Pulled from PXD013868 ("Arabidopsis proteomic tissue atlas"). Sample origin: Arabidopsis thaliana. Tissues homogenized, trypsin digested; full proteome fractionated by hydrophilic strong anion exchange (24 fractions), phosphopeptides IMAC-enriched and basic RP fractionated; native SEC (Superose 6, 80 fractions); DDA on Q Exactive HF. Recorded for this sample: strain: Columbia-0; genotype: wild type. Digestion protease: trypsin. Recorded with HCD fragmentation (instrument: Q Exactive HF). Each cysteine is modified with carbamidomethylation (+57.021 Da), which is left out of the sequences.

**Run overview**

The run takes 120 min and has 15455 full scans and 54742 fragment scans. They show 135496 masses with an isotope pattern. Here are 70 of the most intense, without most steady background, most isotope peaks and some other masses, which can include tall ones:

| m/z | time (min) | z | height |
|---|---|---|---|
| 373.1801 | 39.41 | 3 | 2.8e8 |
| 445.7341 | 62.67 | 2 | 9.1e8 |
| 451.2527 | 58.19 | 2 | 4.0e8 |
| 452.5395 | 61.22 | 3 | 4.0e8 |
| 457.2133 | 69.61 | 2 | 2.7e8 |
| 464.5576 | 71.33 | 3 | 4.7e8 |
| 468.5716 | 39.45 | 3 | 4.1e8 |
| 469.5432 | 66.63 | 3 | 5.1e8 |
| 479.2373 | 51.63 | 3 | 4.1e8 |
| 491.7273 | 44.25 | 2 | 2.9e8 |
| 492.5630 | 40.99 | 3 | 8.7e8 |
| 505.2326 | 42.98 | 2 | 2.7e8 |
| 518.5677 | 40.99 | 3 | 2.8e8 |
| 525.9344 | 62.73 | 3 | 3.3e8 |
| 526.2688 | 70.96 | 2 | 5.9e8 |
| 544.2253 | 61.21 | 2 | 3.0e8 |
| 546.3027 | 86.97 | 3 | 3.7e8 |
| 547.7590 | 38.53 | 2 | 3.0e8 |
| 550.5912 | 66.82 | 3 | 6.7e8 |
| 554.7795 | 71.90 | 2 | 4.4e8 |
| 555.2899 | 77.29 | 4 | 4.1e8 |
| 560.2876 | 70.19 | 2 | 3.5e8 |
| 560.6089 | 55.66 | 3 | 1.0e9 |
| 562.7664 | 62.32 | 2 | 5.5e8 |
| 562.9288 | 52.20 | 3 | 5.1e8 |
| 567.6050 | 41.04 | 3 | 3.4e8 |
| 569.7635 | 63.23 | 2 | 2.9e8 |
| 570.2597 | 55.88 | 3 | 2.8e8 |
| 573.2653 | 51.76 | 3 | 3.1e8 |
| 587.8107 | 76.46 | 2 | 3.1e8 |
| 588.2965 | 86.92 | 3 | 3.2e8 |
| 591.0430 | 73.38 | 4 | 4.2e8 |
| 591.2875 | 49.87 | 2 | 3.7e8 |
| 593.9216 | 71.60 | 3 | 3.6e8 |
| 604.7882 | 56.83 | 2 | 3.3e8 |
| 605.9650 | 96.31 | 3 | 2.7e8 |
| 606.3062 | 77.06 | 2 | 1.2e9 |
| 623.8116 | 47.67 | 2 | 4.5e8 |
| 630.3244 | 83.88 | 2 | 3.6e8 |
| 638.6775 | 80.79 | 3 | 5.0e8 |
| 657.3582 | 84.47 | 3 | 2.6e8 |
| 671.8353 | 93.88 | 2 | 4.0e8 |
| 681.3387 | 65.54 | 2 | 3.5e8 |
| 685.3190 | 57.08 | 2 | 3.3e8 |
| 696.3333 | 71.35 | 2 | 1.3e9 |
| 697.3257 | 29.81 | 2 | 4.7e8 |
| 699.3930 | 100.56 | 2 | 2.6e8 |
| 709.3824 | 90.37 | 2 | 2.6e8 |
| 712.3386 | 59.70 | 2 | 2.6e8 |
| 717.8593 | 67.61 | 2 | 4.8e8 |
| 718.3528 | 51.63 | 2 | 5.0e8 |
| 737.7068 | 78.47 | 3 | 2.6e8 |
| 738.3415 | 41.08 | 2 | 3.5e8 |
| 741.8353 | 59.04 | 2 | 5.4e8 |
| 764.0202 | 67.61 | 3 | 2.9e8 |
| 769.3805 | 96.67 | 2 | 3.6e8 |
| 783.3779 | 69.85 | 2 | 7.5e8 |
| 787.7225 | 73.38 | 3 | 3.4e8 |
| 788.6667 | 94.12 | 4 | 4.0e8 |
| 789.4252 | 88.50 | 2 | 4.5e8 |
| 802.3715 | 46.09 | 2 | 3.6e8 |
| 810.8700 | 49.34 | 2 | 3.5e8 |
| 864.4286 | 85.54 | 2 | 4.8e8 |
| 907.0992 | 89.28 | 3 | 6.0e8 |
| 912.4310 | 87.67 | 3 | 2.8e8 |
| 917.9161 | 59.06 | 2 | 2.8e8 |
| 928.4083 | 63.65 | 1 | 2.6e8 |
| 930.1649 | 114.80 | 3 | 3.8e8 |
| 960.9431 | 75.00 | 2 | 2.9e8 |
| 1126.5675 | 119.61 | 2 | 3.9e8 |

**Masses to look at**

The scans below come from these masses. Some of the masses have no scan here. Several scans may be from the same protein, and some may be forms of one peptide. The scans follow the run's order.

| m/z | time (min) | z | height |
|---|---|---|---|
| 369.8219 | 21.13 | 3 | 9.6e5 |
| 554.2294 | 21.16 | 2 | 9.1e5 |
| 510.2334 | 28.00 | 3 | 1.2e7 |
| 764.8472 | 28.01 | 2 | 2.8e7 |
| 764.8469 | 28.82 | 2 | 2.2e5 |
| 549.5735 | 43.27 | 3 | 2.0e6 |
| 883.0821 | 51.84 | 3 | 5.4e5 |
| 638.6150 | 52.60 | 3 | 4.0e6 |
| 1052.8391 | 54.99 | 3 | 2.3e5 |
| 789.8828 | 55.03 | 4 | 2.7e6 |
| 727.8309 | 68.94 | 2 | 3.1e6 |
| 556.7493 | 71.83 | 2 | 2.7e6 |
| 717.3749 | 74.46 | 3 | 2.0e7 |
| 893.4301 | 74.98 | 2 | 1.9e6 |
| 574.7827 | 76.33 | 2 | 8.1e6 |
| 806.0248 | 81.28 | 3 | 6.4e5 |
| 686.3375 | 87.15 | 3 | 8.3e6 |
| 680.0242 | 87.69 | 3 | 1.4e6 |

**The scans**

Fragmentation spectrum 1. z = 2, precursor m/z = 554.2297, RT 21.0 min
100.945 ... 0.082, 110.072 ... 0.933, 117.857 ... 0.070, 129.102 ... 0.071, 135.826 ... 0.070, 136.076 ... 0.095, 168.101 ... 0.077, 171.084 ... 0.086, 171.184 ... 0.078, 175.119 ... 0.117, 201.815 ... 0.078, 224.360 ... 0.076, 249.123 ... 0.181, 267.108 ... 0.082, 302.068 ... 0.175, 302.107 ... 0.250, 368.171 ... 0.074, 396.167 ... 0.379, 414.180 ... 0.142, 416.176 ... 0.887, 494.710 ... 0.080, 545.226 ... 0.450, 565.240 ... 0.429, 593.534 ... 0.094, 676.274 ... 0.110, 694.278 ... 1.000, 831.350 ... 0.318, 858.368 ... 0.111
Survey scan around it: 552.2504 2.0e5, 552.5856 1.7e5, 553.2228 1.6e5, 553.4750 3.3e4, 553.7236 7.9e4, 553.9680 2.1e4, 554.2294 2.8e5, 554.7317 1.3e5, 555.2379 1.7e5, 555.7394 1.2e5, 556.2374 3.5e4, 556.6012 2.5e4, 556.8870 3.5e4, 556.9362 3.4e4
Proposed sequence: EFHEETCR [very strong, 99%]
Protein: Asparagine synthetase [glutamine-hydrolyzing] 2 (ASN2, Q9LV77) (or a close relative)
Peak annotations:
100.945 ... 0.082 ?, 110.072 ... 0.933 imm H, 117.857 ... 0.070 ?, 129.102 ... 0.071 ?, 135.826 ... 0.070 ?, 136.076 ... 0.095 ?, 168.101 ... 0.077 ?, 171.084 ... 0.086 ?, 171.184 ... 0.078 ?, 175.119 ... 0.117 y1, 201.815 ... 0.078 ?, 224.360 ... 0.076 ?, 249.123 ... 0.181 a2, 267.108 ... 0.082 int(HE), 302.068 ... 0.175 ?, 302.107 ... 0.250 ?, 368.171 ... 0.074 ?, 396.167 ... 0.379 b3-H2O, 414.180 ... 0.142 b3, 416.176 ... 0.887 y6 2+, 494.710 ... 0.080 ?, 545.226 ... 0.450 parent-H2O 2+, 565.240 ... 0.429 y4, 593.534 ... 0.094 ?, 676.274 ... 0.110 y5-H2O, 694.278 ... 1.000 y5, 831.350 ... 0.318 y6, 858.368 ... 0.111 ?

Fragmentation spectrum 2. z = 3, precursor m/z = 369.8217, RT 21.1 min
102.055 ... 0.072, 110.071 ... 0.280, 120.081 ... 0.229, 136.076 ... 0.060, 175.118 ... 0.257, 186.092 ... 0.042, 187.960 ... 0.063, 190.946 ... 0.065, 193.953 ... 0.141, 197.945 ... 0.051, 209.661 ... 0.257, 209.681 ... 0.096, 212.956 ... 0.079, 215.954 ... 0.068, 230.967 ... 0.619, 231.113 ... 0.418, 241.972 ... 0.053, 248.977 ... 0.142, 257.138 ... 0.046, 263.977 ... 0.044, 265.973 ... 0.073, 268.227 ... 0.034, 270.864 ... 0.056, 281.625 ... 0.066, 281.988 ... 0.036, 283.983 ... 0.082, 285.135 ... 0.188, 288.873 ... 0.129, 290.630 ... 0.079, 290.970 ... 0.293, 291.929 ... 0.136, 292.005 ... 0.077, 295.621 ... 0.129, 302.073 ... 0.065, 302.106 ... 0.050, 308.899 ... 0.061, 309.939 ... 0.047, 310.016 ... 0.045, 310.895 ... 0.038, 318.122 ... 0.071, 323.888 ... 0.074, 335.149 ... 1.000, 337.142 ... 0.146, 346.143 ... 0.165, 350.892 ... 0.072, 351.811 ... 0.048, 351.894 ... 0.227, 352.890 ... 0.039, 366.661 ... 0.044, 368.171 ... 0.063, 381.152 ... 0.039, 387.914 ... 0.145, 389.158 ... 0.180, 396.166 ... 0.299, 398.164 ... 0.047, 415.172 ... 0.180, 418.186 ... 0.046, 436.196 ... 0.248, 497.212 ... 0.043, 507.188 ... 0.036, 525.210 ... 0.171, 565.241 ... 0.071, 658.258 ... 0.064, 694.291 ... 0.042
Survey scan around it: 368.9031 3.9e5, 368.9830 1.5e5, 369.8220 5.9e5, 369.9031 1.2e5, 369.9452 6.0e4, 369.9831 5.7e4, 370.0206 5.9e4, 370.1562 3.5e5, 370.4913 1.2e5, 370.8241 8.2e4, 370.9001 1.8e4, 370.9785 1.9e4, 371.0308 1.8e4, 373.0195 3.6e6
Same neutral mass as scan 1, at another charge and at about the same time. Recurring here: scan 1's y1, y4 and y5.
Proposed sequence: EFHEETCR [very strong, 99%]
Protein: Asparagine synthetase [glutamine-hydrolyzing] 2 (ASN2, Q9LV77) (or a close relative)
Peak annotations:
102.055 ... 0.072 a1, 110.071 ... 0.280 imm H, 120.081 ... 0.229 imm F, 136.076 ... 0.060 ?, 175.118 ... 0.257 y1, 186.092 ... 0.042 ?, 187.960 ... 0.063 ?, 190.946 ... 0.065 ?, 193.953 ... 0.141 ?, 197.945 ... 0.051 ?, 209.661 ... 0.257 ?, 209.681 ... 0.096 ?, 212.956 ... 0.079 ?, 215.954 ... 0.068 ?, 230.967 ... 0.619 ?, 231.113 ... 0.418 ?, 241.972 ... 0.053 ?, 248.977 ... 0.142 ?, 257.138 ... 0.046 ?, 263.977 ... 0.044 ?, 265.973 ... 0.073 ?, 268.227 ... 0.034 ?, 270.864 ... 0.056 ?, 281.625 ... 0.066 ?, 281.988 ... 0.036 ?, 283.983 ... 0.082 ?, 285.135 ... 0.188 ?, 288.873 ... 0.129 ?, 290.630 ... 0.079 ?, 290.970 ... 0.293 ?, 291.929 ... 0.136 ?, 292.005 ... 0.077 ?, 295.621 ... 0.129 ?, 302.073 ... 0.065 ?, 302.106 ... 0.050 ?, 308.899 ... 0.061 ?, 309.939 ... 0.047 ?, 310.016 ... 0.045 ?, 310.895 ... 0.038 ?, 318.122 ... 0.071 y2-NH3, 323.888 ... 0.074 ?, 335.149 ... 1.000 y2, 337.142 ... 0.146 ?, 346.143 ... 0.165 ?, 350.892 ... 0.072 ?, 351.811 ... 0.048 ?, 351.894 ... 0.227 ?, 352.890 ... 0.039 ?, 366.661 ... 0.044 ?, 368.171 ... 0.063 ?, 381.152 ... 0.039 ?, 387.914 ... 0.145 ?, 389.158 ... 0.180 ?, 396.166 ... 0.299 b3-H2O, 398.164 ... 0.047 ?, 415.172 ... 0.180 ?, 418.186 ... 0.046 y3-H2O, 436.196 ... 0.248 y3, 497.212 ... 0.043 ?, 507.188 ... 0.036 ?, 525.210 ... 0.171 b4-H2O, 565.241 ... 0.071 y4, 658.258 ... 0.064 ?, 694.291 ... 0.042 y5

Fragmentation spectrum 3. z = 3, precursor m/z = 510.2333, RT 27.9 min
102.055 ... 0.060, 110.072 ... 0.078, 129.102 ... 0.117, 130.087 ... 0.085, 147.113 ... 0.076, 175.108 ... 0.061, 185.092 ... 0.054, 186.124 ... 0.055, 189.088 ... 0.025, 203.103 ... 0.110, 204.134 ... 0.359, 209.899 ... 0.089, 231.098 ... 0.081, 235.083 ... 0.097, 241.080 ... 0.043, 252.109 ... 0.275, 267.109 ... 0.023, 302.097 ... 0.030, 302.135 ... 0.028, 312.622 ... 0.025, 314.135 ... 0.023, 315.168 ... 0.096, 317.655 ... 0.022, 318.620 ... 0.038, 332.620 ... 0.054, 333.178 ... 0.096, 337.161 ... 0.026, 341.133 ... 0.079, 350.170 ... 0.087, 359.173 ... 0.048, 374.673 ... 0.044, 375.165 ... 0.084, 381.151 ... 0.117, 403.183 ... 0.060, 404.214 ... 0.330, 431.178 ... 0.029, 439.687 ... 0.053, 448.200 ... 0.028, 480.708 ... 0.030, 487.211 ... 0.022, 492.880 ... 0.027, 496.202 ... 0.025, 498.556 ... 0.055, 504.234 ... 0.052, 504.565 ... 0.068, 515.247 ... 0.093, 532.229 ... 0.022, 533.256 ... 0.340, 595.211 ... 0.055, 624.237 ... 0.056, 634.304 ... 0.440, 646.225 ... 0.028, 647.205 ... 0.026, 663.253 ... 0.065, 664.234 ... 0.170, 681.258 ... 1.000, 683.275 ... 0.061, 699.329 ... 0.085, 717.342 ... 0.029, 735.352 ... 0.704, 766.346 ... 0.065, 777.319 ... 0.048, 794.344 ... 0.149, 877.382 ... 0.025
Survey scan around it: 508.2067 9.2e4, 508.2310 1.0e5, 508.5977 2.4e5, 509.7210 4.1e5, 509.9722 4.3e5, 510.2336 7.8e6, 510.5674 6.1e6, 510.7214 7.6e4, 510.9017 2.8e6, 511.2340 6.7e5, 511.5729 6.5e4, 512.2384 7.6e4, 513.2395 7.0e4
Proposed sequence: NHEENGLTTEAEGK [very strong, 99%]
Protein: Methyl-CpG-binding domain-containing protein 11 (MBD11, Q9LW00)
Peak annotations:
102.055 ... 0.060 imm E, 110.072 ... 0.078 imm H, 129.102 ... 0.117 y1-H2O, 130.087 ... 0.085 y1-NH3, 147.113 ... 0.076 y1, 175.108 ... 0.061 int(TT-CO), 185.092 ... 0.054 int(TT-H2O), 186.124 ... 0.055 y2-H2O, 189.088 ... 0.025 ?, 203.103 ... 0.110 int(TT), 204.134 ... 0.359 y2, 209.899 ... 0.089 ?, 231.098 ... 0.081 int(TE), 235.083 ... 0.097 b2-NH3, 241.080 ... 0.043 ?, 252.109 ... 0.275 b2, 267.109 ... 0.023 int(HE), 302.097 ... 0.030 ?, 302.135 ... 0.028 int(TEA), 312.622 ... 0.025 b5 2+, 314.135 ... 0.023 ?, 315.168 ... 0.096 y3-H2O, 317.655 ... 0.022 y6 2+, 318.620 ... 0.038 ?, 332.620 ... 0.054 b6-NH3 2+, 333.178 ... 0.096 y3, 337.161 ... 0.026 ?, 341.133 ... 0.079 b6 2+, 350.170 ... 0.087 ?, 359.173 ... 0.048 y7-H2O 2+, 374.673 ... 0.044 ?, 375.165 ... 0.084 ?, 381.151 ... 0.117 b3, 403.183 ... 0.060 int(TTEA), 404.214 ... 0.330 y4, 431.178 ... 0.029 int(TEAE), 439.687 ... 0.053 b8-NH3 2+, 448.200 ... 0.028 b8 2+, 480.708 ... 0.030 ?, 487.211 ... 0.022 ?, 492.880 ... 0.027 ?, 496.202 ... 0.025 ?, 498.556 ... 0.055 ?, 504.234 ... 0.052 parent-H2O 3+, 504.565 ... 0.068 parent-H2O 3+ isotope, 515.247 ... 0.093 y5-H2O, 532.229 ... 0.022 ?, 533.256 ... 0.340 y5, 595.211 ... 0.055 ?, 624.237 ... 0.056 b5, 634.304 ... 0.440 y6, 646.225 ... 0.028 ?, 647.205 ... 0.026 ?, 663.253 ... 0.065 b6-H2O, 664.234 ... 0.170 b6-NH3, 681.258 ... 1.000 b6, 683.275 ... 0.061 b13-NH3 2+, 699.329 ... 0.085 ?, 717.342 ... 0.029 y7-H2O, 735.352 ... 0.704 y7, 766.346 ... 0.065 a7, 777.319 ... 0.048 b7-NH3, 794.344 ... 0.149 b7, 877.382 ... 0.025 b8-H2O

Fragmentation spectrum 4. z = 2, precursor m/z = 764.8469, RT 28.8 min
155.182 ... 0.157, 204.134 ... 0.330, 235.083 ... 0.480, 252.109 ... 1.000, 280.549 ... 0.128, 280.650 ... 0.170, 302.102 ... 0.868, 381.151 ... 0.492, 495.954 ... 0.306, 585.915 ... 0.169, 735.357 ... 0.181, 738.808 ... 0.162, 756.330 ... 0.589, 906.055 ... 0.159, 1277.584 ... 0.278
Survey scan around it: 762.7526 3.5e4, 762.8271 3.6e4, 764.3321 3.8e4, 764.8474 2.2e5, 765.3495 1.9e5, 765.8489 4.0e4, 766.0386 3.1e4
Same neutral mass as scan 3, at another charge. The peaks in common include scan 3's b2, b3, y2 and y7.
Proposed sequence: NHEENGLTTEAEGK [strong, 90%]
Protein: Methyl-CpG-binding domain-containing protein 11 (MBD11, Q9LW00)
Peak annotations:
155.182 ... 0.157 ?, 204.134 ... 0.330 y2, 235.083 ... 0.480 b2-NH3, 252.109 ... 1.000 b2, 280.549 ... 0.128 ?, 280.650 ... 0.170 ?, 302.102 ... 0.868 ?, 381.151 ... 0.492 b3, 495.954 ... 0.306 ?, 585.915 ... 0.169 ?, 735.357 ... 0.181 y7, 738.808 ... 0.162 ?, 756.330 ... 0.589 parent-NH3 2+, 906.055 ... 0.159 ?, 1277.584 ... 0.278 y12

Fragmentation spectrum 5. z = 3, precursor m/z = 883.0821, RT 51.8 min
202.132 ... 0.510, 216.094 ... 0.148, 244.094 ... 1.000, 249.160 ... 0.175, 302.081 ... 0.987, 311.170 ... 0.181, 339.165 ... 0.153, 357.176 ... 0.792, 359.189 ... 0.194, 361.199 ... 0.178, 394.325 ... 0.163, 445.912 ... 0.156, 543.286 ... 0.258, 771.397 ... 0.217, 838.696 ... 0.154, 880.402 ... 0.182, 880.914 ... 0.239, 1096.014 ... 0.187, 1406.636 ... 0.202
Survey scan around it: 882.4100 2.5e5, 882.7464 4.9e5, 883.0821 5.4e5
Proposed sequence: ENIVAEETPNAAPVQEEGESM[Oxidation]KEK picked at isotope +2 [weak, 60%] or something unlisted [weak, 40%]
Protein: Methyl-CpG-binding domain-containing protein 11 (MBD11, Q9LW00), if the peptide is right
Peak annotations:
202.132 ... 0.510 ?, 216.094 ... 0.148 ?, 244.094 ... 1.000 b2, 249.160 ... 0.175 ?, 302.081 ... 0.987 ?, 311.170 ... 0.181 ?, 339.165 ... 0.153 b3-H2O, 357.176 ... 0.792 b3, 359.189 ... 0.194 ?, 361.199 ... 0.178 ?, 394.325 ... 0.163 ?, 445.912 ... 0.156 ?, 543.286 ... 0.258 ?, 771.397 ... 0.217 ?, 838.696 ... 0.154 ?, 880.402 ... 0.182 y16 2+, 880.914 ... 0.239 ?, 1096.014 ... 0.187 ?, 1406.636 ... 0.202 y12

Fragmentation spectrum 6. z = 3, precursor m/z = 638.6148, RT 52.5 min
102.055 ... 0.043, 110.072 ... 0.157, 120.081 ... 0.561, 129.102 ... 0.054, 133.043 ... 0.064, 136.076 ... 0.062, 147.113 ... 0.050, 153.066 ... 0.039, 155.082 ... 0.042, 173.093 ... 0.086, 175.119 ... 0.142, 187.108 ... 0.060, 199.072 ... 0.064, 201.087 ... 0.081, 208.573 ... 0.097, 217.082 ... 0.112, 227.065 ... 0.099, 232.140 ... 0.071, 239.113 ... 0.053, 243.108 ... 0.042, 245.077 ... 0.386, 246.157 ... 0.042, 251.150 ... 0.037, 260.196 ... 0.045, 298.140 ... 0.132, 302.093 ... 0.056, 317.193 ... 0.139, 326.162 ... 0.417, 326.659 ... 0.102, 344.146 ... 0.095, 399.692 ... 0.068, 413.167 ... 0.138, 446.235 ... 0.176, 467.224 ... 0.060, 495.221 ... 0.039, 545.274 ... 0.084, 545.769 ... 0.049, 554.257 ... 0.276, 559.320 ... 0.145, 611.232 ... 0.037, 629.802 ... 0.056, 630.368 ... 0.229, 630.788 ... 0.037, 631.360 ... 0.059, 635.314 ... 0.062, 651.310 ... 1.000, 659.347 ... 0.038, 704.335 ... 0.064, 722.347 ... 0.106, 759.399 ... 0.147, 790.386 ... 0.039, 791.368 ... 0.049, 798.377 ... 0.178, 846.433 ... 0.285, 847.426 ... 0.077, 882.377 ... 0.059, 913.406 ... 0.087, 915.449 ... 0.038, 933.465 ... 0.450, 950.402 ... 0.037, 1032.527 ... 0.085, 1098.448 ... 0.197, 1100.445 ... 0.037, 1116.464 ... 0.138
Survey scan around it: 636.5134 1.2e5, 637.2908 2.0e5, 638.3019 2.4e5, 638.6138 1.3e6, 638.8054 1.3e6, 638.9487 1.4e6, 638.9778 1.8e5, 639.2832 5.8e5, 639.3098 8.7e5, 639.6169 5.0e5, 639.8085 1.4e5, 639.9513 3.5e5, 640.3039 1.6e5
Proposed sequence: EAITHTSCTDFPSYER [strong, 90%]
Protein: Ribonuclease 3-like protein 2 (RTL2, Q9LTQ0)
Peak annotations:
102.055 ... 0.043 a1, 110.072 ... 0.157 imm H, 120.081 ... 0.561 imm F, 129.102 ... 0.054 ?, 133.043 ... 0.064 imm C(cam), 136.076 ... 0.062 imm Y, 147.113 ... 0.050 ?, 153.066 ... 0.039 ?, 155.082 ... 0.042 ?, 173.093 ... 0.086 a2, 175.119 ... 0.142 y1, 187.108 ... 0.060 ?, 199.072 ... 0.064 int(TD-H2O), 201.087 ... 0.081 b2, 208.573 ... 0.097 ?, 217.082 ... 0.112 int(TD), 227.065 ... 0.099 ?, 232.140 ... 0.071 ?, 239.113 ... 0.053 int(TH), 243.108 ... 0.042 ?, 245.077 ... 0.386 ?, 246.157 ... 0.042 ?, 251.150 ... 0.037 ?, 260.196 ... 0.045 ?, 298.140 ... 0.132 ?, 302.093 ... 0.056 ?, 317.193 ... 0.139 ?, 326.162 ... 0.417 y5 2+, 326.659 ... 0.102 ?, 344.146 ... 0.095 ?, 399.692 ... 0.068 y6 2+, 413.167 ... 0.138 ?, 446.235 ... 0.176 ?, 467.224 ... 0.060 y3, 495.221 ... 0.039 int(FPSY), 545.274 ... 0.084 ?, 545.769 ... 0.049 ?, 554.257 ... 0.276 y4, 559.320 ... 0.145 ?, 611.232 ... 0.037 ?, 629.802 ... 0.056 ?, 630.368 ... 0.229 ?, 630.788 ... 0.037 ?, 631.360 ... 0.059 ?, 635.314 ... 0.062 b6-H2O, 651.310 ... 1.000 y5, 659.347 ... 0.038 ?, 704.335 ... 0.064 ?, 722.347 ... 0.106 b7-H2O, 759.399 ... 0.147 ?, 790.386 ... 0.039 ?, 791.368 ... 0.049 ?, 798.377 ... 0.178 y6, 846.433 ... 0.285 ?, 847.426 ... 0.077 ?, 882.377 ... 0.059 b8-H2O, 913.406 ... 0.087 y7, 915.449 ... 0.038 ?, 933.465 ... 0.450 ?, 950.402 ... 0.037 ?, 1032.527 ... 0.085 ?, 1098.448 ... 0.197 b10-H2O, 1100.445 ... 0.037 ?, 1116.464 ... 0.138 b10

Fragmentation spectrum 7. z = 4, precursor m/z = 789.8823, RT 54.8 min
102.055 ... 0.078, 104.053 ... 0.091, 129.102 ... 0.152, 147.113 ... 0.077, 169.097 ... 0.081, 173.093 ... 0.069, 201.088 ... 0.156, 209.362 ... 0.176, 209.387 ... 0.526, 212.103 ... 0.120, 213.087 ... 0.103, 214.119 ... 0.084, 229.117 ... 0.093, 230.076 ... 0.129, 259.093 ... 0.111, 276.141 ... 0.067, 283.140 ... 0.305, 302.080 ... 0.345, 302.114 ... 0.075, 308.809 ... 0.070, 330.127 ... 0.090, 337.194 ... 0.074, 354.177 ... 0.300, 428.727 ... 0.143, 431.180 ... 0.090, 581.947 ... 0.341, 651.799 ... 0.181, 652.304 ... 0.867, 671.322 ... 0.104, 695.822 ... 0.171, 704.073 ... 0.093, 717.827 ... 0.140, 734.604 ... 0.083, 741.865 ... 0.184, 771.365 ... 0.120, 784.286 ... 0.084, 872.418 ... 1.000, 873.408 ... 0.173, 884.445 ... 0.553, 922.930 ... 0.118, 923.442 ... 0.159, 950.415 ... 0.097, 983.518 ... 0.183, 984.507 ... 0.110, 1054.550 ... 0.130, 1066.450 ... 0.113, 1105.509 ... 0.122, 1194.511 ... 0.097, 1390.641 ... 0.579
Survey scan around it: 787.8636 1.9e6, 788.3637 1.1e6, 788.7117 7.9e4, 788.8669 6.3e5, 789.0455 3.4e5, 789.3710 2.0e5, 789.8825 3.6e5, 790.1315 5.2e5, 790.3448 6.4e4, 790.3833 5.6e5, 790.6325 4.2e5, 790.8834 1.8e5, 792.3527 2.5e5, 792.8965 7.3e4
Proposed sequence: VNDAKENIVAEETPNAAPVQEEGESMKEK [strong, 90%]
Protein: Methyl-CpG-binding domain-containing protein 11 (MBD11, Q9LW00)
Peak annotations:
102.055 ... 0.078 imm E, 104.053 ... 0.091 imm M, 129.102 ... 0.152 y1-H2O, 147.113 ... 0.077 y1, 169.097 ... 0.081 ?, 173.093 ... 0.069 ?, 201.088 ... 0.156 ?, 209.362 ... 0.176 ?, 209.387 ... 0.526 ?, 212.103 ... 0.120 ?, 213.087 ... 0.103 ?, 214.119 ... 0.084 b2, 229.117 ... 0.093 ?, 230.076 ... 0.129 ?, 259.093 ... 0.111 ?, 276.141 ... 0.067 ?, 283.140 ... 0.305 int(PNA), 302.080 ... 0.345 ?, 302.114 ... 0.075 ?, 308.809 ... 0.070 ?, 330.127 ... 0.090 int(AEE), 337.194 ... 0.074 ?, 354.177 ... 0.300 int(PNAA), 428.727 ... 0.143 ?, 431.180 ... 0.090 int(AEET), 581.947 ... 0.341 y16 3+, 651.799 ... 0.181 ?, 652.304 ... 0.867 ?, 671.322 ... 0.104 ?, 695.822 ... 0.171 y12 2+, 704.073 ... 0.093 ?, 717.827 ... 0.140 ?, 734.604 ... 0.083 ?, 741.865 ... 0.184 ?, 771.365 ... 0.120 b7, 784.286 ... 0.084 ?, 872.418 ... 1.000 y16 2+, 873.408 ... 0.173 ?, 884.445 ... 0.553 b8, 922.930 ... 0.118 y17 2+, 923.442 ... 0.159 b18-H2O 2+, 950.415 ... 0.097 ?, 983.518 ... 0.183 b9, 984.507 ... 0.110 ?, 1054.550 ... 0.130 b10, 1066.450 ... 0.113 ?, 1105.509 ... 0.122 ?, 1194.511 ... 0.097 y10, 1390.641 ... 0.579 y12

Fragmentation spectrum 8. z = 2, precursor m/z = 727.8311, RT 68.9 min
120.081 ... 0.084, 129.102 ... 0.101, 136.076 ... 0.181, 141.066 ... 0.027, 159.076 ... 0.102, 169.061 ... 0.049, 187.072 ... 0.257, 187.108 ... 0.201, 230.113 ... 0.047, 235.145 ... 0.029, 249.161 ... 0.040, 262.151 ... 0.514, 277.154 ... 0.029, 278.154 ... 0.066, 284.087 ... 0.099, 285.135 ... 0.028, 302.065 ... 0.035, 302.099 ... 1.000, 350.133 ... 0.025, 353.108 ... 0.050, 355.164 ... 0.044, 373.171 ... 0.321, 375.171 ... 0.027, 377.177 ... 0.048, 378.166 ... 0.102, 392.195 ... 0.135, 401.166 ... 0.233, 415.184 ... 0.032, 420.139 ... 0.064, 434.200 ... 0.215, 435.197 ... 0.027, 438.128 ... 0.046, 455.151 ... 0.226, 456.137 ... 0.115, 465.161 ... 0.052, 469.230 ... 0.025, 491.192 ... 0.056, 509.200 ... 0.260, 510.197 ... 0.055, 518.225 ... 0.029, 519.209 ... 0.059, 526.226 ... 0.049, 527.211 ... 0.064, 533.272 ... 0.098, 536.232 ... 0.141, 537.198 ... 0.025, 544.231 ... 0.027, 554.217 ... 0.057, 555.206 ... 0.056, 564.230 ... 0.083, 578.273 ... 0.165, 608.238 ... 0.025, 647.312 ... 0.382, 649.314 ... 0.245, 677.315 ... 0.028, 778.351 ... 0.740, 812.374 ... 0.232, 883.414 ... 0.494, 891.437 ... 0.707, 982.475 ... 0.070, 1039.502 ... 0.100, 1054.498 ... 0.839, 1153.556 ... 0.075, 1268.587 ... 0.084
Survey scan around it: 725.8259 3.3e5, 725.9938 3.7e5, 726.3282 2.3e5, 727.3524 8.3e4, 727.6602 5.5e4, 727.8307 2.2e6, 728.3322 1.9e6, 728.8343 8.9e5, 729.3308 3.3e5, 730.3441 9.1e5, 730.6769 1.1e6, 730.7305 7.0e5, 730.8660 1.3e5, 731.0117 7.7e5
Proposed sequence: GEDVYLMNVGDSR [very strong, 99%]
Protein: Probable protein phosphatase 2C 23 (PLL4, Q9ZV25)
Peak annotations:
120.081 ... 0.084 ?, 129.102 ... 0.101 ?, 136.076 ... 0.181 imm Y, 141.066 ... 0.027 ?, 159.076 ... 0.102 a2, 169.061 ... 0.049 b2-H2O, 187.072 ... 0.257 b2, 187.108 ... 0.201 ?, 230.113 ... 0.047 ?, 235.145 ... 0.029 ?, 249.161 ... 0.040 int(YL-CO), 262.151 ... 0.514 y2, 277.154 ... 0.029 int(YL), 278.154 ... 0.066 ?, 284.087 ... 0.099 b3-H2O, 285.135 ... 0.028 ?, 302.065 ... 0.035 ?, 302.099 ... 1.000 b3, 350.133 ... 0.025 ?, 353.108 ... 0.050 ?, 355.164 ... 0.044 ?, 373.171 ... 0.321 a4, 375.171 ... 0.027 ?, 377.177 ... 0.048 y3, 378.166 ... 0.102 int(DVY), 392.195 ... 0.135 ?, 401.166 ... 0.233 b4, 415.184 ... 0.032 ?, 420.139 ... 0.064 ?, 434.200 ... 0.215 y4, 435.197 ... 0.027 ?, 438.128 ... 0.046 ?, 455.151 ... 0.226 ?, 456.137 ... 0.115 ?, 465.161 ... 0.052 ?, 469.230 ... 0.025 ?, 491.192 ... 0.056 ?, 509.200 ... 0.260 ?, 510.197 ... 0.055 ?, 518.225 ... 0.029 ?, 519.209 ... 0.059 ?, 526.226 ... 0.049 ?, 527.211 ... 0.064 ?, 533.272 ... 0.098 y5, 536.232 ... 0.141 a5, 537.198 ... 0.025 ?, 544.231 ... 0.027 ?, 554.217 ... 0.057 ?, 555.206 ... 0.056 ?, 564.230 ... 0.083 b5, 578.273 ... 0.165 ?, 608.238 ... 0.025 ?, 647.312 ... 0.382 y6, 649.314 ... 0.245 ?, 677.315 ... 0.028 b6, 778.351 ... 0.740 y7, 812.374 ... 0.232 ?, 883.414 ... 0.494 ?, 891.437 ... 0.707 y8, 982.475 ... 0.070 ?, 1039.502 ... 0.100 ?, 1054.498 ... 0.839 y9, 1153.556 ... 0.075 ?, 1268.587 ... 0.084 y11
Likely co-fragmented peptide: EGDNGVAYAWNMK/2 at m/z 727.82, with y2 278.154, y3 392.195, y4 578.273, y5 649.314, y6 812.374, y7 883.414, y9 1039.502

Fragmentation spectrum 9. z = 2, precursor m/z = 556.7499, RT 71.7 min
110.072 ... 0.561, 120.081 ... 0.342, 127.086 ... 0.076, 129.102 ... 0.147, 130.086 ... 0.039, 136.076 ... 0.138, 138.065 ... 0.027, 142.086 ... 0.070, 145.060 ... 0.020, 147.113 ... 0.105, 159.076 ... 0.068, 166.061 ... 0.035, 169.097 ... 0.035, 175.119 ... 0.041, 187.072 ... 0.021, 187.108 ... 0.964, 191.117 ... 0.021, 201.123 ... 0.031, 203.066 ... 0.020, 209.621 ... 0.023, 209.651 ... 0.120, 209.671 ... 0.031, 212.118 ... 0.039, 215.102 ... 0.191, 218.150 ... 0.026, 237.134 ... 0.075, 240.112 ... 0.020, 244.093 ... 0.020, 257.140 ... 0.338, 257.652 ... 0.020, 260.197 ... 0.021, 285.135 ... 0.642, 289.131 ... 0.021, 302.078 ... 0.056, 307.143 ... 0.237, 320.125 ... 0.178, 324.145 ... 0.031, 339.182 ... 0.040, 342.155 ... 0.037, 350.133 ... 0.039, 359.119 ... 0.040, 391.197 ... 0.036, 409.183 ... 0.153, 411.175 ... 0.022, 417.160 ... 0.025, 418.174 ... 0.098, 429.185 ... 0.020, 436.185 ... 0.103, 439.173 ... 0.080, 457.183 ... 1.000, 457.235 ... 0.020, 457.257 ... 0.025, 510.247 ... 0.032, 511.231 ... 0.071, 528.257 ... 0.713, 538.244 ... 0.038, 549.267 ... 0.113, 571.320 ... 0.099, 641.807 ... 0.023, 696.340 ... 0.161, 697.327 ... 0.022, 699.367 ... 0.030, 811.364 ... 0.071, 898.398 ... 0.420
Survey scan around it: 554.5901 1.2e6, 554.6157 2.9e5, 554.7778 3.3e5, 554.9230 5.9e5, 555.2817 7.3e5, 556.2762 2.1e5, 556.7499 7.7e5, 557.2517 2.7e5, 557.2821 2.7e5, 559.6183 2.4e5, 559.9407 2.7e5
Proposed sequence: DVSDFLECK [very strong, 99%]
Protein: Probable sucrose-phosphatase 1 (SPP1, Q9C8J4)
Peak annotations:
110.072 ... 0.561 ?, 120.081 ... 0.342 imm F, 127.086 ... 0.076 ?, 129.102 ... 0.147 y1-H2O, 130.086 ... 0.039 y1-NH3, 136.076 ... 0.138 ?, 138.065 ... 0.027 ?, 142.086 ... 0.070 ?, 145.060 ... 0.020 ?, 147.113 ... 0.105 y1, 159.076 ... 0.068 ?, 166.061 ... 0.035 ?, 169.097 ... 0.035 ?, 175.119 ... 0.041 ?, 187.072 ... 0.021 ?, 187.108 ... 0.964 a2, 191.117 ... 0.021 ?, 201.123 ... 0.031 ?, 203.066 ... 0.020 ?, 209.621 ... 0.023 ?, 209.651 ... 0.120 ?, 209.671 ... 0.031 ?, 212.118 ... 0.039 ?, 215.102 ... 0.191 b2, 218.150 ... 0.026 ?, 237.134 ... 0.075 ?, 240.112 ... 0.020 ?, 244.093 ... 0.020 ?, 257.140 ... 0.338 ?, 257.652 ... 0.020 ?, 260.197 ... 0.021 ?, 285.135 ... 0.642 ?, 289.131 ... 0.021 y2-H2O, 302.078 ... 0.056 ?, 307.143 ... 0.237 y2, 320.125 ... 0.178 ?, 324.145 ... 0.031 ?, 339.182 ... 0.040 ?, 342.155 ... 0.037 ?, 350.133 ... 0.039 int(SDF), 359.119 ... 0.040 ?, 391.197 ... 0.036 ?, 409.183 ... 0.153 ?, 411.175 ... 0.022 ?, 417.160 ... 0.025 b4, 418.174 ... 0.098 y3-H2O, 429.185 ... 0.020 ?, 436.185 ... 0.103 y3, 439.173 ... 0.080 ?, 457.183 ... 1.000 ?, 457.235 ... 0.020 ?, 457.257 ... 0.025 ?, 510.247 ... 0.032 ?, 511.231 ... 0.071 ?, 528.257 ... 0.713 ?, 538.244 ... 0.038 ?, 549.267 ... 0.113 y4, 571.320 ... 0.099 ?, 641.807 ... 0.023 ?, 696.340 ... 0.161 y5, 697.327 ... 0.022 ?, 699.367 ... 0.030 ?, 811.364 ... 0.071 y6, 898.398 ... 0.420 y7

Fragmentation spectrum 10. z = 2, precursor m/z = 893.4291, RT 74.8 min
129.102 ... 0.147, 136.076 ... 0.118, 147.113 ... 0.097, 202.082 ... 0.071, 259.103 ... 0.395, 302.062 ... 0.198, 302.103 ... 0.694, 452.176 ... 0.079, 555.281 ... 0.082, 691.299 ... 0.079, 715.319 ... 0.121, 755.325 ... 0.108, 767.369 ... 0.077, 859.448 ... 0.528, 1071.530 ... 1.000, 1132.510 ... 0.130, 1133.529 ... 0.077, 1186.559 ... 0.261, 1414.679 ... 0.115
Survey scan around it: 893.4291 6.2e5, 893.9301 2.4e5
Proposed sequence: SNGLDLDPDPNSSDVLK [strong, 90%]
Protein: Probable protein phosphatase 2C 23 (PLL4, Q9ZV25)
Peak annotations:
129.102 ... 0.147 y1-H2O, 136.076 ... 0.118 ?, 147.113 ... 0.097 y1, 202.082 ... 0.071 b2, 259.103 ... 0.395 b3, 302.062 ... 0.198 ?, 302.103 ... 0.694 ?, 452.176 ... 0.079 ?, 555.281 ... 0.082 ?, 691.299 ... 0.079 ?, 715.319 ... 0.121 b7, 755.325 ... 0.108 ?, 767.369 ... 0.077 ?, 859.448 ... 0.528 y8, 1071.530 ... 1.000 y10, 1132.510 ... 0.130 ?, 1133.529 ... 0.077 ?, 1186.559 ... 0.261 y11, 1414.679 ... 0.115 y13

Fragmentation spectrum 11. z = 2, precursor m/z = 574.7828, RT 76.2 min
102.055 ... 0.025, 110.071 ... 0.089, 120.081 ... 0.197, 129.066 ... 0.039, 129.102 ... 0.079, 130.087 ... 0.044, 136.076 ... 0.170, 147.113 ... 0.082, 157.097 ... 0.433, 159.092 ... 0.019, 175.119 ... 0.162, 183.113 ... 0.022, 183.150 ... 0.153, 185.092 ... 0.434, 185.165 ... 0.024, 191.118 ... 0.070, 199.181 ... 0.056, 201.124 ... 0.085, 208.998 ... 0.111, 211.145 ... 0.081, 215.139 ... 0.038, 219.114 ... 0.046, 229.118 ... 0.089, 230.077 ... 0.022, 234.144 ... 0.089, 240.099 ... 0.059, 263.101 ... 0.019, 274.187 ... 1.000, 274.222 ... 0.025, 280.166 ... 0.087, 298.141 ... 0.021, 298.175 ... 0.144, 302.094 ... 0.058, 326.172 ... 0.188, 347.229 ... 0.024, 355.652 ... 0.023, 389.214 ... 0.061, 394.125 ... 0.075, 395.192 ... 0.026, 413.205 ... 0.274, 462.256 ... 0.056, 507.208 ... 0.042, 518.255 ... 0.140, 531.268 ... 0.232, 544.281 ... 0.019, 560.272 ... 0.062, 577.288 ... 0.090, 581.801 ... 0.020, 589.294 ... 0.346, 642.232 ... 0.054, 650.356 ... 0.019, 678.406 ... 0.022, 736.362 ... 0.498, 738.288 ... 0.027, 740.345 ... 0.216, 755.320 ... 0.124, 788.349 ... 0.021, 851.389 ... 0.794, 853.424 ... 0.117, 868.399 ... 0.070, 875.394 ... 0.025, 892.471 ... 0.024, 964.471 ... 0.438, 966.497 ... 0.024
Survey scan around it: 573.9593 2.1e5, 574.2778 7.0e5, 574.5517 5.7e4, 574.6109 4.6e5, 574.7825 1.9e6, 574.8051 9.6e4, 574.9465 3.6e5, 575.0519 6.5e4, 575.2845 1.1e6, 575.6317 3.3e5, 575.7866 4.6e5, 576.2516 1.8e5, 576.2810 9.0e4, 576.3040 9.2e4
Proposed sequence: SPLDFAEDVR [very strong, 99%]
Protein: Transcription factor GTE5, chloroplastic (GTE5, Q8H1D7)
Peak annotations:
102.055 ... 0.025 imm E, 110.071 ... 0.089 ?, 120.081 ... 0.197 imm F, 129.066 ... 0.039 ?, 129.102 ... 0.079 ?, 130.087 ... 0.044 ?, 136.076 ... 0.170 ?, 147.113 ... 0.082 ?, 157.097 ... 0.433 a2, 159.092 ... 0.019 ?, 175.119 ... 0.162 y1, 183.113 ... 0.022 ?, 183.150 ... 0.153 int(PL-CO), 185.092 ... 0.434 b2, 185.165 ... 0.024 ?, 191.118 ... 0.070 int(FA-CO), 199.181 ... 0.056 ?, 201.124 ... 0.085 int(LD-CO), 208.998 ... 0.111 ?, 211.145 ... 0.081 int(PL), 215.139 ... 0.038 ?, 219.114 ... 0.046 int(FA), 229.118 ... 0.089 int(LD), 230.077 ... 0.022 ?, 234.144 ... 0.089 ?, 240.099 ... 0.059 ?, 263.101 ... 0.019 int(DF), 274.187 ... 1.000 y2, 274.222 ... 0.025 ?, 280.166 ... 0.087 b3-H2O, 298.141 ... 0.021 ?, 298.175 ... 0.144 b3, 302.094 ... 0.058 ?, 326.172 ... 0.188 int(PLD), 347.229 ... 0.024 ?, 355.652 ... 0.023 ?, 389.214 ... 0.061 y3, 394.125 ... 0.075 ?, 395.192 ... 0.026 b4-H2O, 413.205 ... 0.274 b4, 462.256 ... 0.056 ?, 507.208 ... 0.042 ?, 518.255 ... 0.140 y4, 531.268 ... 0.232 y9 2+, 544.281 ... 0.019 int(PLDFA), 560.272 ... 0.062 b5, 577.288 ... 0.090 ?, 581.801 ... 0.020 ?, 589.294 ... 0.346 y5, 642.232 ... 0.054 ?, 650.356 ... 0.019 ?, 678.406 ... 0.022 ?, 736.362 ... 0.498 y6, 738.288 ... 0.027 ?, 740.345 ... 0.216 ?, 755.320 ... 0.124 ?, 788.349 ... 0.021 ?, 851.389 ... 0.794 y7, 853.424 ... 0.117 ?, 868.399 ... 0.070 ?, 875.394 ... 0.025 ?, 892.471 ... 0.024 ?, 964.471 ... 0.438 y8, 966.497 ... 0.024 ?
Likely co-fragmented peptide: DNGM[Oxidation]HALIIYDDLSK/3 at m/z 574.28, with y1 147.113, b2 230.077, y2 234.144, y3 347.229, y4 462.256, b6 642.232, y6 740.345, b8 868.399

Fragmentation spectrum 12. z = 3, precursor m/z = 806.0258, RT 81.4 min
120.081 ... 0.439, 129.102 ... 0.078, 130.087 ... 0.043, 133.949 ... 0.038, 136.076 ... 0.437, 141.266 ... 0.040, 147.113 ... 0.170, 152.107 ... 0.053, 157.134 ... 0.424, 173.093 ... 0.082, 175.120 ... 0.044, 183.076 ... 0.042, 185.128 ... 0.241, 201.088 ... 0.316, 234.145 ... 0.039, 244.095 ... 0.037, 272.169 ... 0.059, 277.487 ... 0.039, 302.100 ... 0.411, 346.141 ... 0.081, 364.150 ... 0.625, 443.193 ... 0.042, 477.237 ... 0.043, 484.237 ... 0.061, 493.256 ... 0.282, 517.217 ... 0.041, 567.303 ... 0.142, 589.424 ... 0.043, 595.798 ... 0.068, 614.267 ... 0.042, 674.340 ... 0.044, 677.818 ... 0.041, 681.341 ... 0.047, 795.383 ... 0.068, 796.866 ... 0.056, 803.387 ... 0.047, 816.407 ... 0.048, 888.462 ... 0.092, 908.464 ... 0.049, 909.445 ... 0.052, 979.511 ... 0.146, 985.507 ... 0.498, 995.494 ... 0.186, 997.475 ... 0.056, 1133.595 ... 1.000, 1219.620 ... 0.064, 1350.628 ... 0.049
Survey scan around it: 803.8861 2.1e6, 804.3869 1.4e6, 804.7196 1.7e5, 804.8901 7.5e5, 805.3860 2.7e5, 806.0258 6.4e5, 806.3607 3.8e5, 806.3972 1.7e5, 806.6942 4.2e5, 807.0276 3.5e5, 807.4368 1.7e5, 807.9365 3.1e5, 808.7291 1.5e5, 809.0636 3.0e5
Proposed sequence: ALSDDCEQFMSFPPGHIYSSK [strong, 90%]
Protein: Asparagine synthetase [glutamine-hydrolyzing] 2 (ASN2, Q9LV77)
Peak annotations:
120.081 ... 0.439 imm F, 129.102 ... 0.078 y1-H2O, 130.087 ... 0.043 y1-NH3, 133.949 ... 0.038 ?, 136.076 ... 0.437 imm Y, 141.266 ... 0.040 ?, 147.113 ... 0.170 y1, 152.107 ... 0.053 ?, 157.134 ... 0.424 a2, 173.093 ... 0.082 ?, 175.120 ... 0.044 ?, 183.076 ... 0.042 ?, 185.128 ... 0.241 b2, 201.088 ... 0.316 ?, 234.145 ... 0.039 y2, 244.095 ... 0.037 ?, 272.169 ... 0.059 ?, 277.487 ... 0.039 ?, 302.100 ... 0.411 ?, 346.141 ... 0.081 ?, 364.150 ... 0.625 ?, 443.193 ... 0.042 ?, 477.237 ... 0.043 ?, 484.237 ... 0.061 y4, 493.256 ... 0.282 y9 2+, 517.217 ... 0.041 ?, 567.303 ... 0.142 ?, 589.424 ... 0.043 ?, 595.798 ... 0.068 ?, 614.267 ... 0.042 ?, 674.340 ... 0.044 ?, 677.818 ... 0.041 ?, 681.341 ... 0.047 ?, 795.383 ... 0.068 ?, 796.866 ... 0.056 ?, 803.387 ... 0.047 ?, 816.407 ... 0.048 ?, 888.462 ... 0.092 y8, 908.464 ... 0.049 ?, 909.445 ... 0.052 ?, 979.511 ... 0.146 ?, 985.507 ... 0.498 y9, 995.494 ... 0.186 ?, 997.475 ... 0.056 ?, 1133.595 ... 1.000 ?, 1219.620 ... 0.064 y11, 1350.628 ... 0.049 y12

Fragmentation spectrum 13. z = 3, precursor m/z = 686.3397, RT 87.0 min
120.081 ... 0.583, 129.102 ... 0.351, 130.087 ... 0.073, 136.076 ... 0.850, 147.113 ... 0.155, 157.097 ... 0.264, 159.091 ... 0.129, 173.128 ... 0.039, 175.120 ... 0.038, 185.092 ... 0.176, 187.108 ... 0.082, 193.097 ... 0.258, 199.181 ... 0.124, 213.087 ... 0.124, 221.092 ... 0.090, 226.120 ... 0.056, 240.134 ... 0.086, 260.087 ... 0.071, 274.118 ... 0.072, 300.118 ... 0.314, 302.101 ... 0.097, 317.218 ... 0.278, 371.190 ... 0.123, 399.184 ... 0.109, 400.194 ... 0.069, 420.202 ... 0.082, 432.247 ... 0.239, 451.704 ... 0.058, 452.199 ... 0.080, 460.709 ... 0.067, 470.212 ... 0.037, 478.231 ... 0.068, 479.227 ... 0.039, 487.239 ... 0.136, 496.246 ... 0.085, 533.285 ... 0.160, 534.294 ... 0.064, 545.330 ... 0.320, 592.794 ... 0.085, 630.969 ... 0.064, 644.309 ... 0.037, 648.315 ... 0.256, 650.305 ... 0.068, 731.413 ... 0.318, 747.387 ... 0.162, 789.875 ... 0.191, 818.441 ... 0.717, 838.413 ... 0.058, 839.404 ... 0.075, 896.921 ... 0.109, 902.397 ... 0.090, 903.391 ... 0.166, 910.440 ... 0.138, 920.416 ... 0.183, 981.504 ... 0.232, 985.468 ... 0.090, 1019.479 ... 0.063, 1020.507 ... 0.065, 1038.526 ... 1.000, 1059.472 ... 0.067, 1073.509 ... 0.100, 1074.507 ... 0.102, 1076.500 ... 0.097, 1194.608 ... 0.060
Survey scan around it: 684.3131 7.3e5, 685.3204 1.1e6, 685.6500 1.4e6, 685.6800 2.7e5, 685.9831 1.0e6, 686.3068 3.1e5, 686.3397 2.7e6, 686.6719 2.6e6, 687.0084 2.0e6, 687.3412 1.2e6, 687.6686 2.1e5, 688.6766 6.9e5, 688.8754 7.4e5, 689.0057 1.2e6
Proposed sequence: QKEQFSDGVGYSWIDGLK [very strong, 99%]
Protein: Asparagine synthetase [glutamine-hydrolyzing] 2 (ASN2, Q9LV77) (or a close relative)
Peak annotations:
120.081 ... 0.583 b2-H2O 2+, 129.102 ... 0.351 y1-H2O, 130.087 ... 0.073 y1-NH3, 136.076 ... 0.850 imm Y, 147.113 ... 0.155 y1, 157.097 ... 0.264 int(GV), 159.091 ... 0.129 imm W, 173.128 ... 0.039 ?, 175.120 ... 0.038 ?, 185.092 ... 0.176 b3-NH3 2+, 187.108 ... 0.082 ?, 193.097 ... 0.258 int(GY-CO), 199.181 ... 0.124 ?, 213.087 ... 0.124 ?, 221.092 ... 0.090 int(GY), 226.120 ... 0.056 ?, 240.134 ... 0.086 b2-NH3, 260.087 ... 0.071 int(SDG), 274.118 ... 0.072 int(SW), 300.118 ... 0.314 ?, 302.101 ... 0.097 ?, 317.218 ... 0.278 y3, 371.190 ... 0.123 ?, 399.184 ... 0.109 ?, 400.194 ... 0.069 ?, 420.202 ... 0.082 ?, 432.247 ... 0.239 y4, 451.704 ... 0.058 b8-H2O 2+, 452.199 ... 0.080 b8-NH3 2+, 460.709 ... 0.067 b8 2+, 470.212 ... 0.037 ?, 478.231 ... 0.068 ?, 479.227 ... 0.039 ?, 487.239 ... 0.136 ?, 496.246 ... 0.085 b4-H2O, 533.285 ... 0.160 ?, 534.294 ... 0.064 ?, 545.330 ... 0.320 y5, 592.794 ... 0.085 ?, 630.969 ... 0.064 ?, 644.309 ... 0.037 b5-NH3, 648.315 ... 0.256 ?, 650.305 ... 0.068 ?, 731.413 ... 0.318 y6, 747.387 ... 0.162 ?, 789.875 ... 0.191 ?, 818.441 ... 0.717 y7, 838.413 ... 0.058 ?, 839.404 ... 0.075 ?, 896.921 ... 0.109 ?, 902.397 ... 0.090 b8-H2O, 903.391 ... 0.166 b8-NH3, 910.440 ... 0.138 ?, 920.416 ... 0.183 b8, 981.504 ... 0.232 y8, 985.468 ... 0.090 ?, 1019.479 ... 0.063 b9, 1020.507 ... 0.065 y9-H2O, 1038.526 ... 1.000 y9, 1059.472 ... 0.067 b10-NH3, 1073.509 ... 0.100 ?, 1074.507 ... 0.102 ?, 1076.500 ... 0.097 b10, 1194.608 ... 0.060 y11

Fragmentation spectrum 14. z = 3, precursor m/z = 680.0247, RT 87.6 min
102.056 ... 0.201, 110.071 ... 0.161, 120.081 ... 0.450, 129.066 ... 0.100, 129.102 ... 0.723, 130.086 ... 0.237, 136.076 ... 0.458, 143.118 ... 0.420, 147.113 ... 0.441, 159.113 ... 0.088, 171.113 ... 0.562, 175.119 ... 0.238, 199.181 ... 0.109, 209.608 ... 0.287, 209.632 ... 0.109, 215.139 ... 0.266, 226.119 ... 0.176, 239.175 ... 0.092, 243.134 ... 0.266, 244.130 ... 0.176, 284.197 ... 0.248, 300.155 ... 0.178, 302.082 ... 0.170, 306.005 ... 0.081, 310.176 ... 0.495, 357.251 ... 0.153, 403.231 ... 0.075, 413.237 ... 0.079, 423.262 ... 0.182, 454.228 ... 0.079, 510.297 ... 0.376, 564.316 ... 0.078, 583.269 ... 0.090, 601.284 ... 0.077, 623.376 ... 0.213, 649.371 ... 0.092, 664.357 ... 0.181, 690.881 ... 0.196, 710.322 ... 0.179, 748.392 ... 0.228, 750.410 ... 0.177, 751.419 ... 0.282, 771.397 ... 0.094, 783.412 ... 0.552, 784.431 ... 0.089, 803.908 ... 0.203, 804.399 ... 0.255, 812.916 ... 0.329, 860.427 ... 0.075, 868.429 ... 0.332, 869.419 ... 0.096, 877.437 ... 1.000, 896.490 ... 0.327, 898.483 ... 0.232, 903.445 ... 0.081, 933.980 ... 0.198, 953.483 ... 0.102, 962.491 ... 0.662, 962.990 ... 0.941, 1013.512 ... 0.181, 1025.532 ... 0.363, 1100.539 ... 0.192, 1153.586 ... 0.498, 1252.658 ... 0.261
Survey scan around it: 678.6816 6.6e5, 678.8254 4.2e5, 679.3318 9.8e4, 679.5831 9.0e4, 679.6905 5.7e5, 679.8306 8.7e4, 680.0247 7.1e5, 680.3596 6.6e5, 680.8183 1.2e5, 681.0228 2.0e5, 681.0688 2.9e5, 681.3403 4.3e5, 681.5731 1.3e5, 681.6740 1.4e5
Proposed sequence: LGIEEDKVQELCLSLYK picked at isotope +1 [very strong, 99%]
Protein: Putative ripening-related protein-like (Q8L8N4)
Peak annotations:
102.056 ... 0.201 imm E, 110.071 ... 0.161 ?, 120.081 ... 0.450 ?, 129.066 ... 0.100 ?, 129.102 ... 0.723 y1-H2O, 130.086 ... 0.237 y1-NH3, 136.076 ... 0.458 imm Y, 143.118 ... 0.420 a2, 147.113 ... 0.441 y1, 159.113 ... 0.088 ?, 171.113 ... 0.562 b2, 175.119 ... 0.238 ?, 199.181 ... 0.109 ?, 209.608 ... 0.287 ?, 209.632 ... 0.109 ?, 215.139 ... 0.266 int(IE-CO), 226.119 ... 0.176 ?, 239.175 ... 0.092 ?, 243.134 ... 0.266 int(IE), 244.130 ... 0.176 int(DK), 284.197 ... 0.248 b3, 300.155 ... 0.178 int(GIE), 302.082 ... 0.170 ?, 306.005 ... 0.081 ?, 310.176 ... 0.495 y2, 357.251 ... 0.153 ?, 403.231 ... 0.075 ?, 413.237 ... 0.079 b4, 423.262 ... 0.182 y3, 454.228 ... 0.079 ?, 510.297 ... 0.376 y4, 564.316 ... 0.078 ?, 583.269 ... 0.090 ?, 601.284 ... 0.077 ?, 623.376 ... 0.213 y5, 649.371 ... 0.092 ?, 664.357 ... 0.181 ?, 690.881 ... 0.196 y11 2+, 710.322 ... 0.179 ?, 748.392 ... 0.228 y12 2+, 750.410 ... 0.177 ?, 751.419 ... 0.282 ?, 771.397 ... 0.094 ?, 783.412 ... 0.552 y6, 784.431 ... 0.089 ?, 803.908 ... 0.203 y13-H2O 2+, 804.399 ... 0.255 y13-NH3 2+, 812.916 ... 0.329 y13 2+, 860.427 ... 0.075 ?, 868.429 ... 0.332 y14-H2O 2+, 869.419 ... 0.096 ?, 877.437 ... 1.000 y14 2+, 896.490 ... 0.327 y7, 898.483 ... 0.232 ?, 903.445 ... 0.081 ?, 933.980 ... 0.198 y15 2+, 953.483 ... 0.102 y16-H2O 2+, 962.491 ... 0.662 y16 2+, 962.990 ... 0.941 y16 2+ isotope, 1013.512 ... 0.181 ?, 1025.532 ... 0.363 y8, 1100.539 ... 0.192 ?, 1153.586 ... 0.498 y9, 1252.658 ... 0.261 y10

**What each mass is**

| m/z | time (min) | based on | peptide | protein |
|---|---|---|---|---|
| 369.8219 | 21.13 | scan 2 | EFHEETCR | ASN2 (or a close relative) |
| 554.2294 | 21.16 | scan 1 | EFHEETCR | ASN2 (or a close relative) |
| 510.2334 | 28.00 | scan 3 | NHEENGLTTEAEGK | MBD11 |
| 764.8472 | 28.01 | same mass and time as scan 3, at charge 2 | NHEENGLTTEAEGK | MBD11 |
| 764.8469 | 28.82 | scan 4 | NHEENGLTTEAEGK | MBD11 |
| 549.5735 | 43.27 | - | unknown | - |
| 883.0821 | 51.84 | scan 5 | ENIVAEETPNAAPVQEEGESM[Oxidation]KEK picked at isotope +2 (uncertain) | MBD11, if the peptide is right |
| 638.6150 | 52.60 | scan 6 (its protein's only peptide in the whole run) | EAITHTSCTDFPSYER | RTL2 (rests on one peptide) |
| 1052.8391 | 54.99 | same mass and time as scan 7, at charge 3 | VNDAKENIVAEETPNAAPVQEEGESMKEK | MBD11 |
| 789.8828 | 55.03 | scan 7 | VNDAKENIVAEETPNAAPVQEEGESMKEK | MBD11 |
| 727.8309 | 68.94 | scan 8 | GEDVYLMNVGDSR | PLL4 |
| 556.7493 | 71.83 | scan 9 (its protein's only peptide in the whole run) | DVSDFLECK | SPP1 (rests on one peptide) |
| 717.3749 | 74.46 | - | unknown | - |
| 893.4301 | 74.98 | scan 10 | SNGLDLDPDPNSSDVLK | PLL4 |
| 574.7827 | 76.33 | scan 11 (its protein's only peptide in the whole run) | SPLDFAEDVR | GTE5 (rests on one peptide) |
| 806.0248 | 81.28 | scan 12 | ALSDDCEQFMSFPPGHIYSSK | ASN2 |
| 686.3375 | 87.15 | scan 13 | QKEQFSDGVGYSWIDGLK | ASN2 (or a close relative) |
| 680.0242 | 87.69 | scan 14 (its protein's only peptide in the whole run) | LGIEEDKVQELCLSLYK picked at isotope +1 | Putative ripening-related protein-like (Q8L8N4) (rests on one peptide) |

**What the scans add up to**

- Scans 1, 2, 12 and 13: 3 peptides of Asparagine synthetase [glutamine-hydrolyzing] 2 (ASN2, Q9LV77). These scans cover residues 163-183, 363-370 and 449-466 of its 578 residues. 2 of the peptides could also come from a close relative.
- Scans 3, 4 and 7: 2 peptides of Methyl-CpG-binding domain-containing protein 11 (MBD11, Q9LW00). These scans cover residues 155-183 and 231-244 of its 254 residues. Scan 5 may belong here too.
- Scans 8 and 10: 2 peptides of Probable protein phosphatase 2C 23 (PLL4, Q9ZV25). These scans cover residues 360-376 and 417-429 of its 654 residues.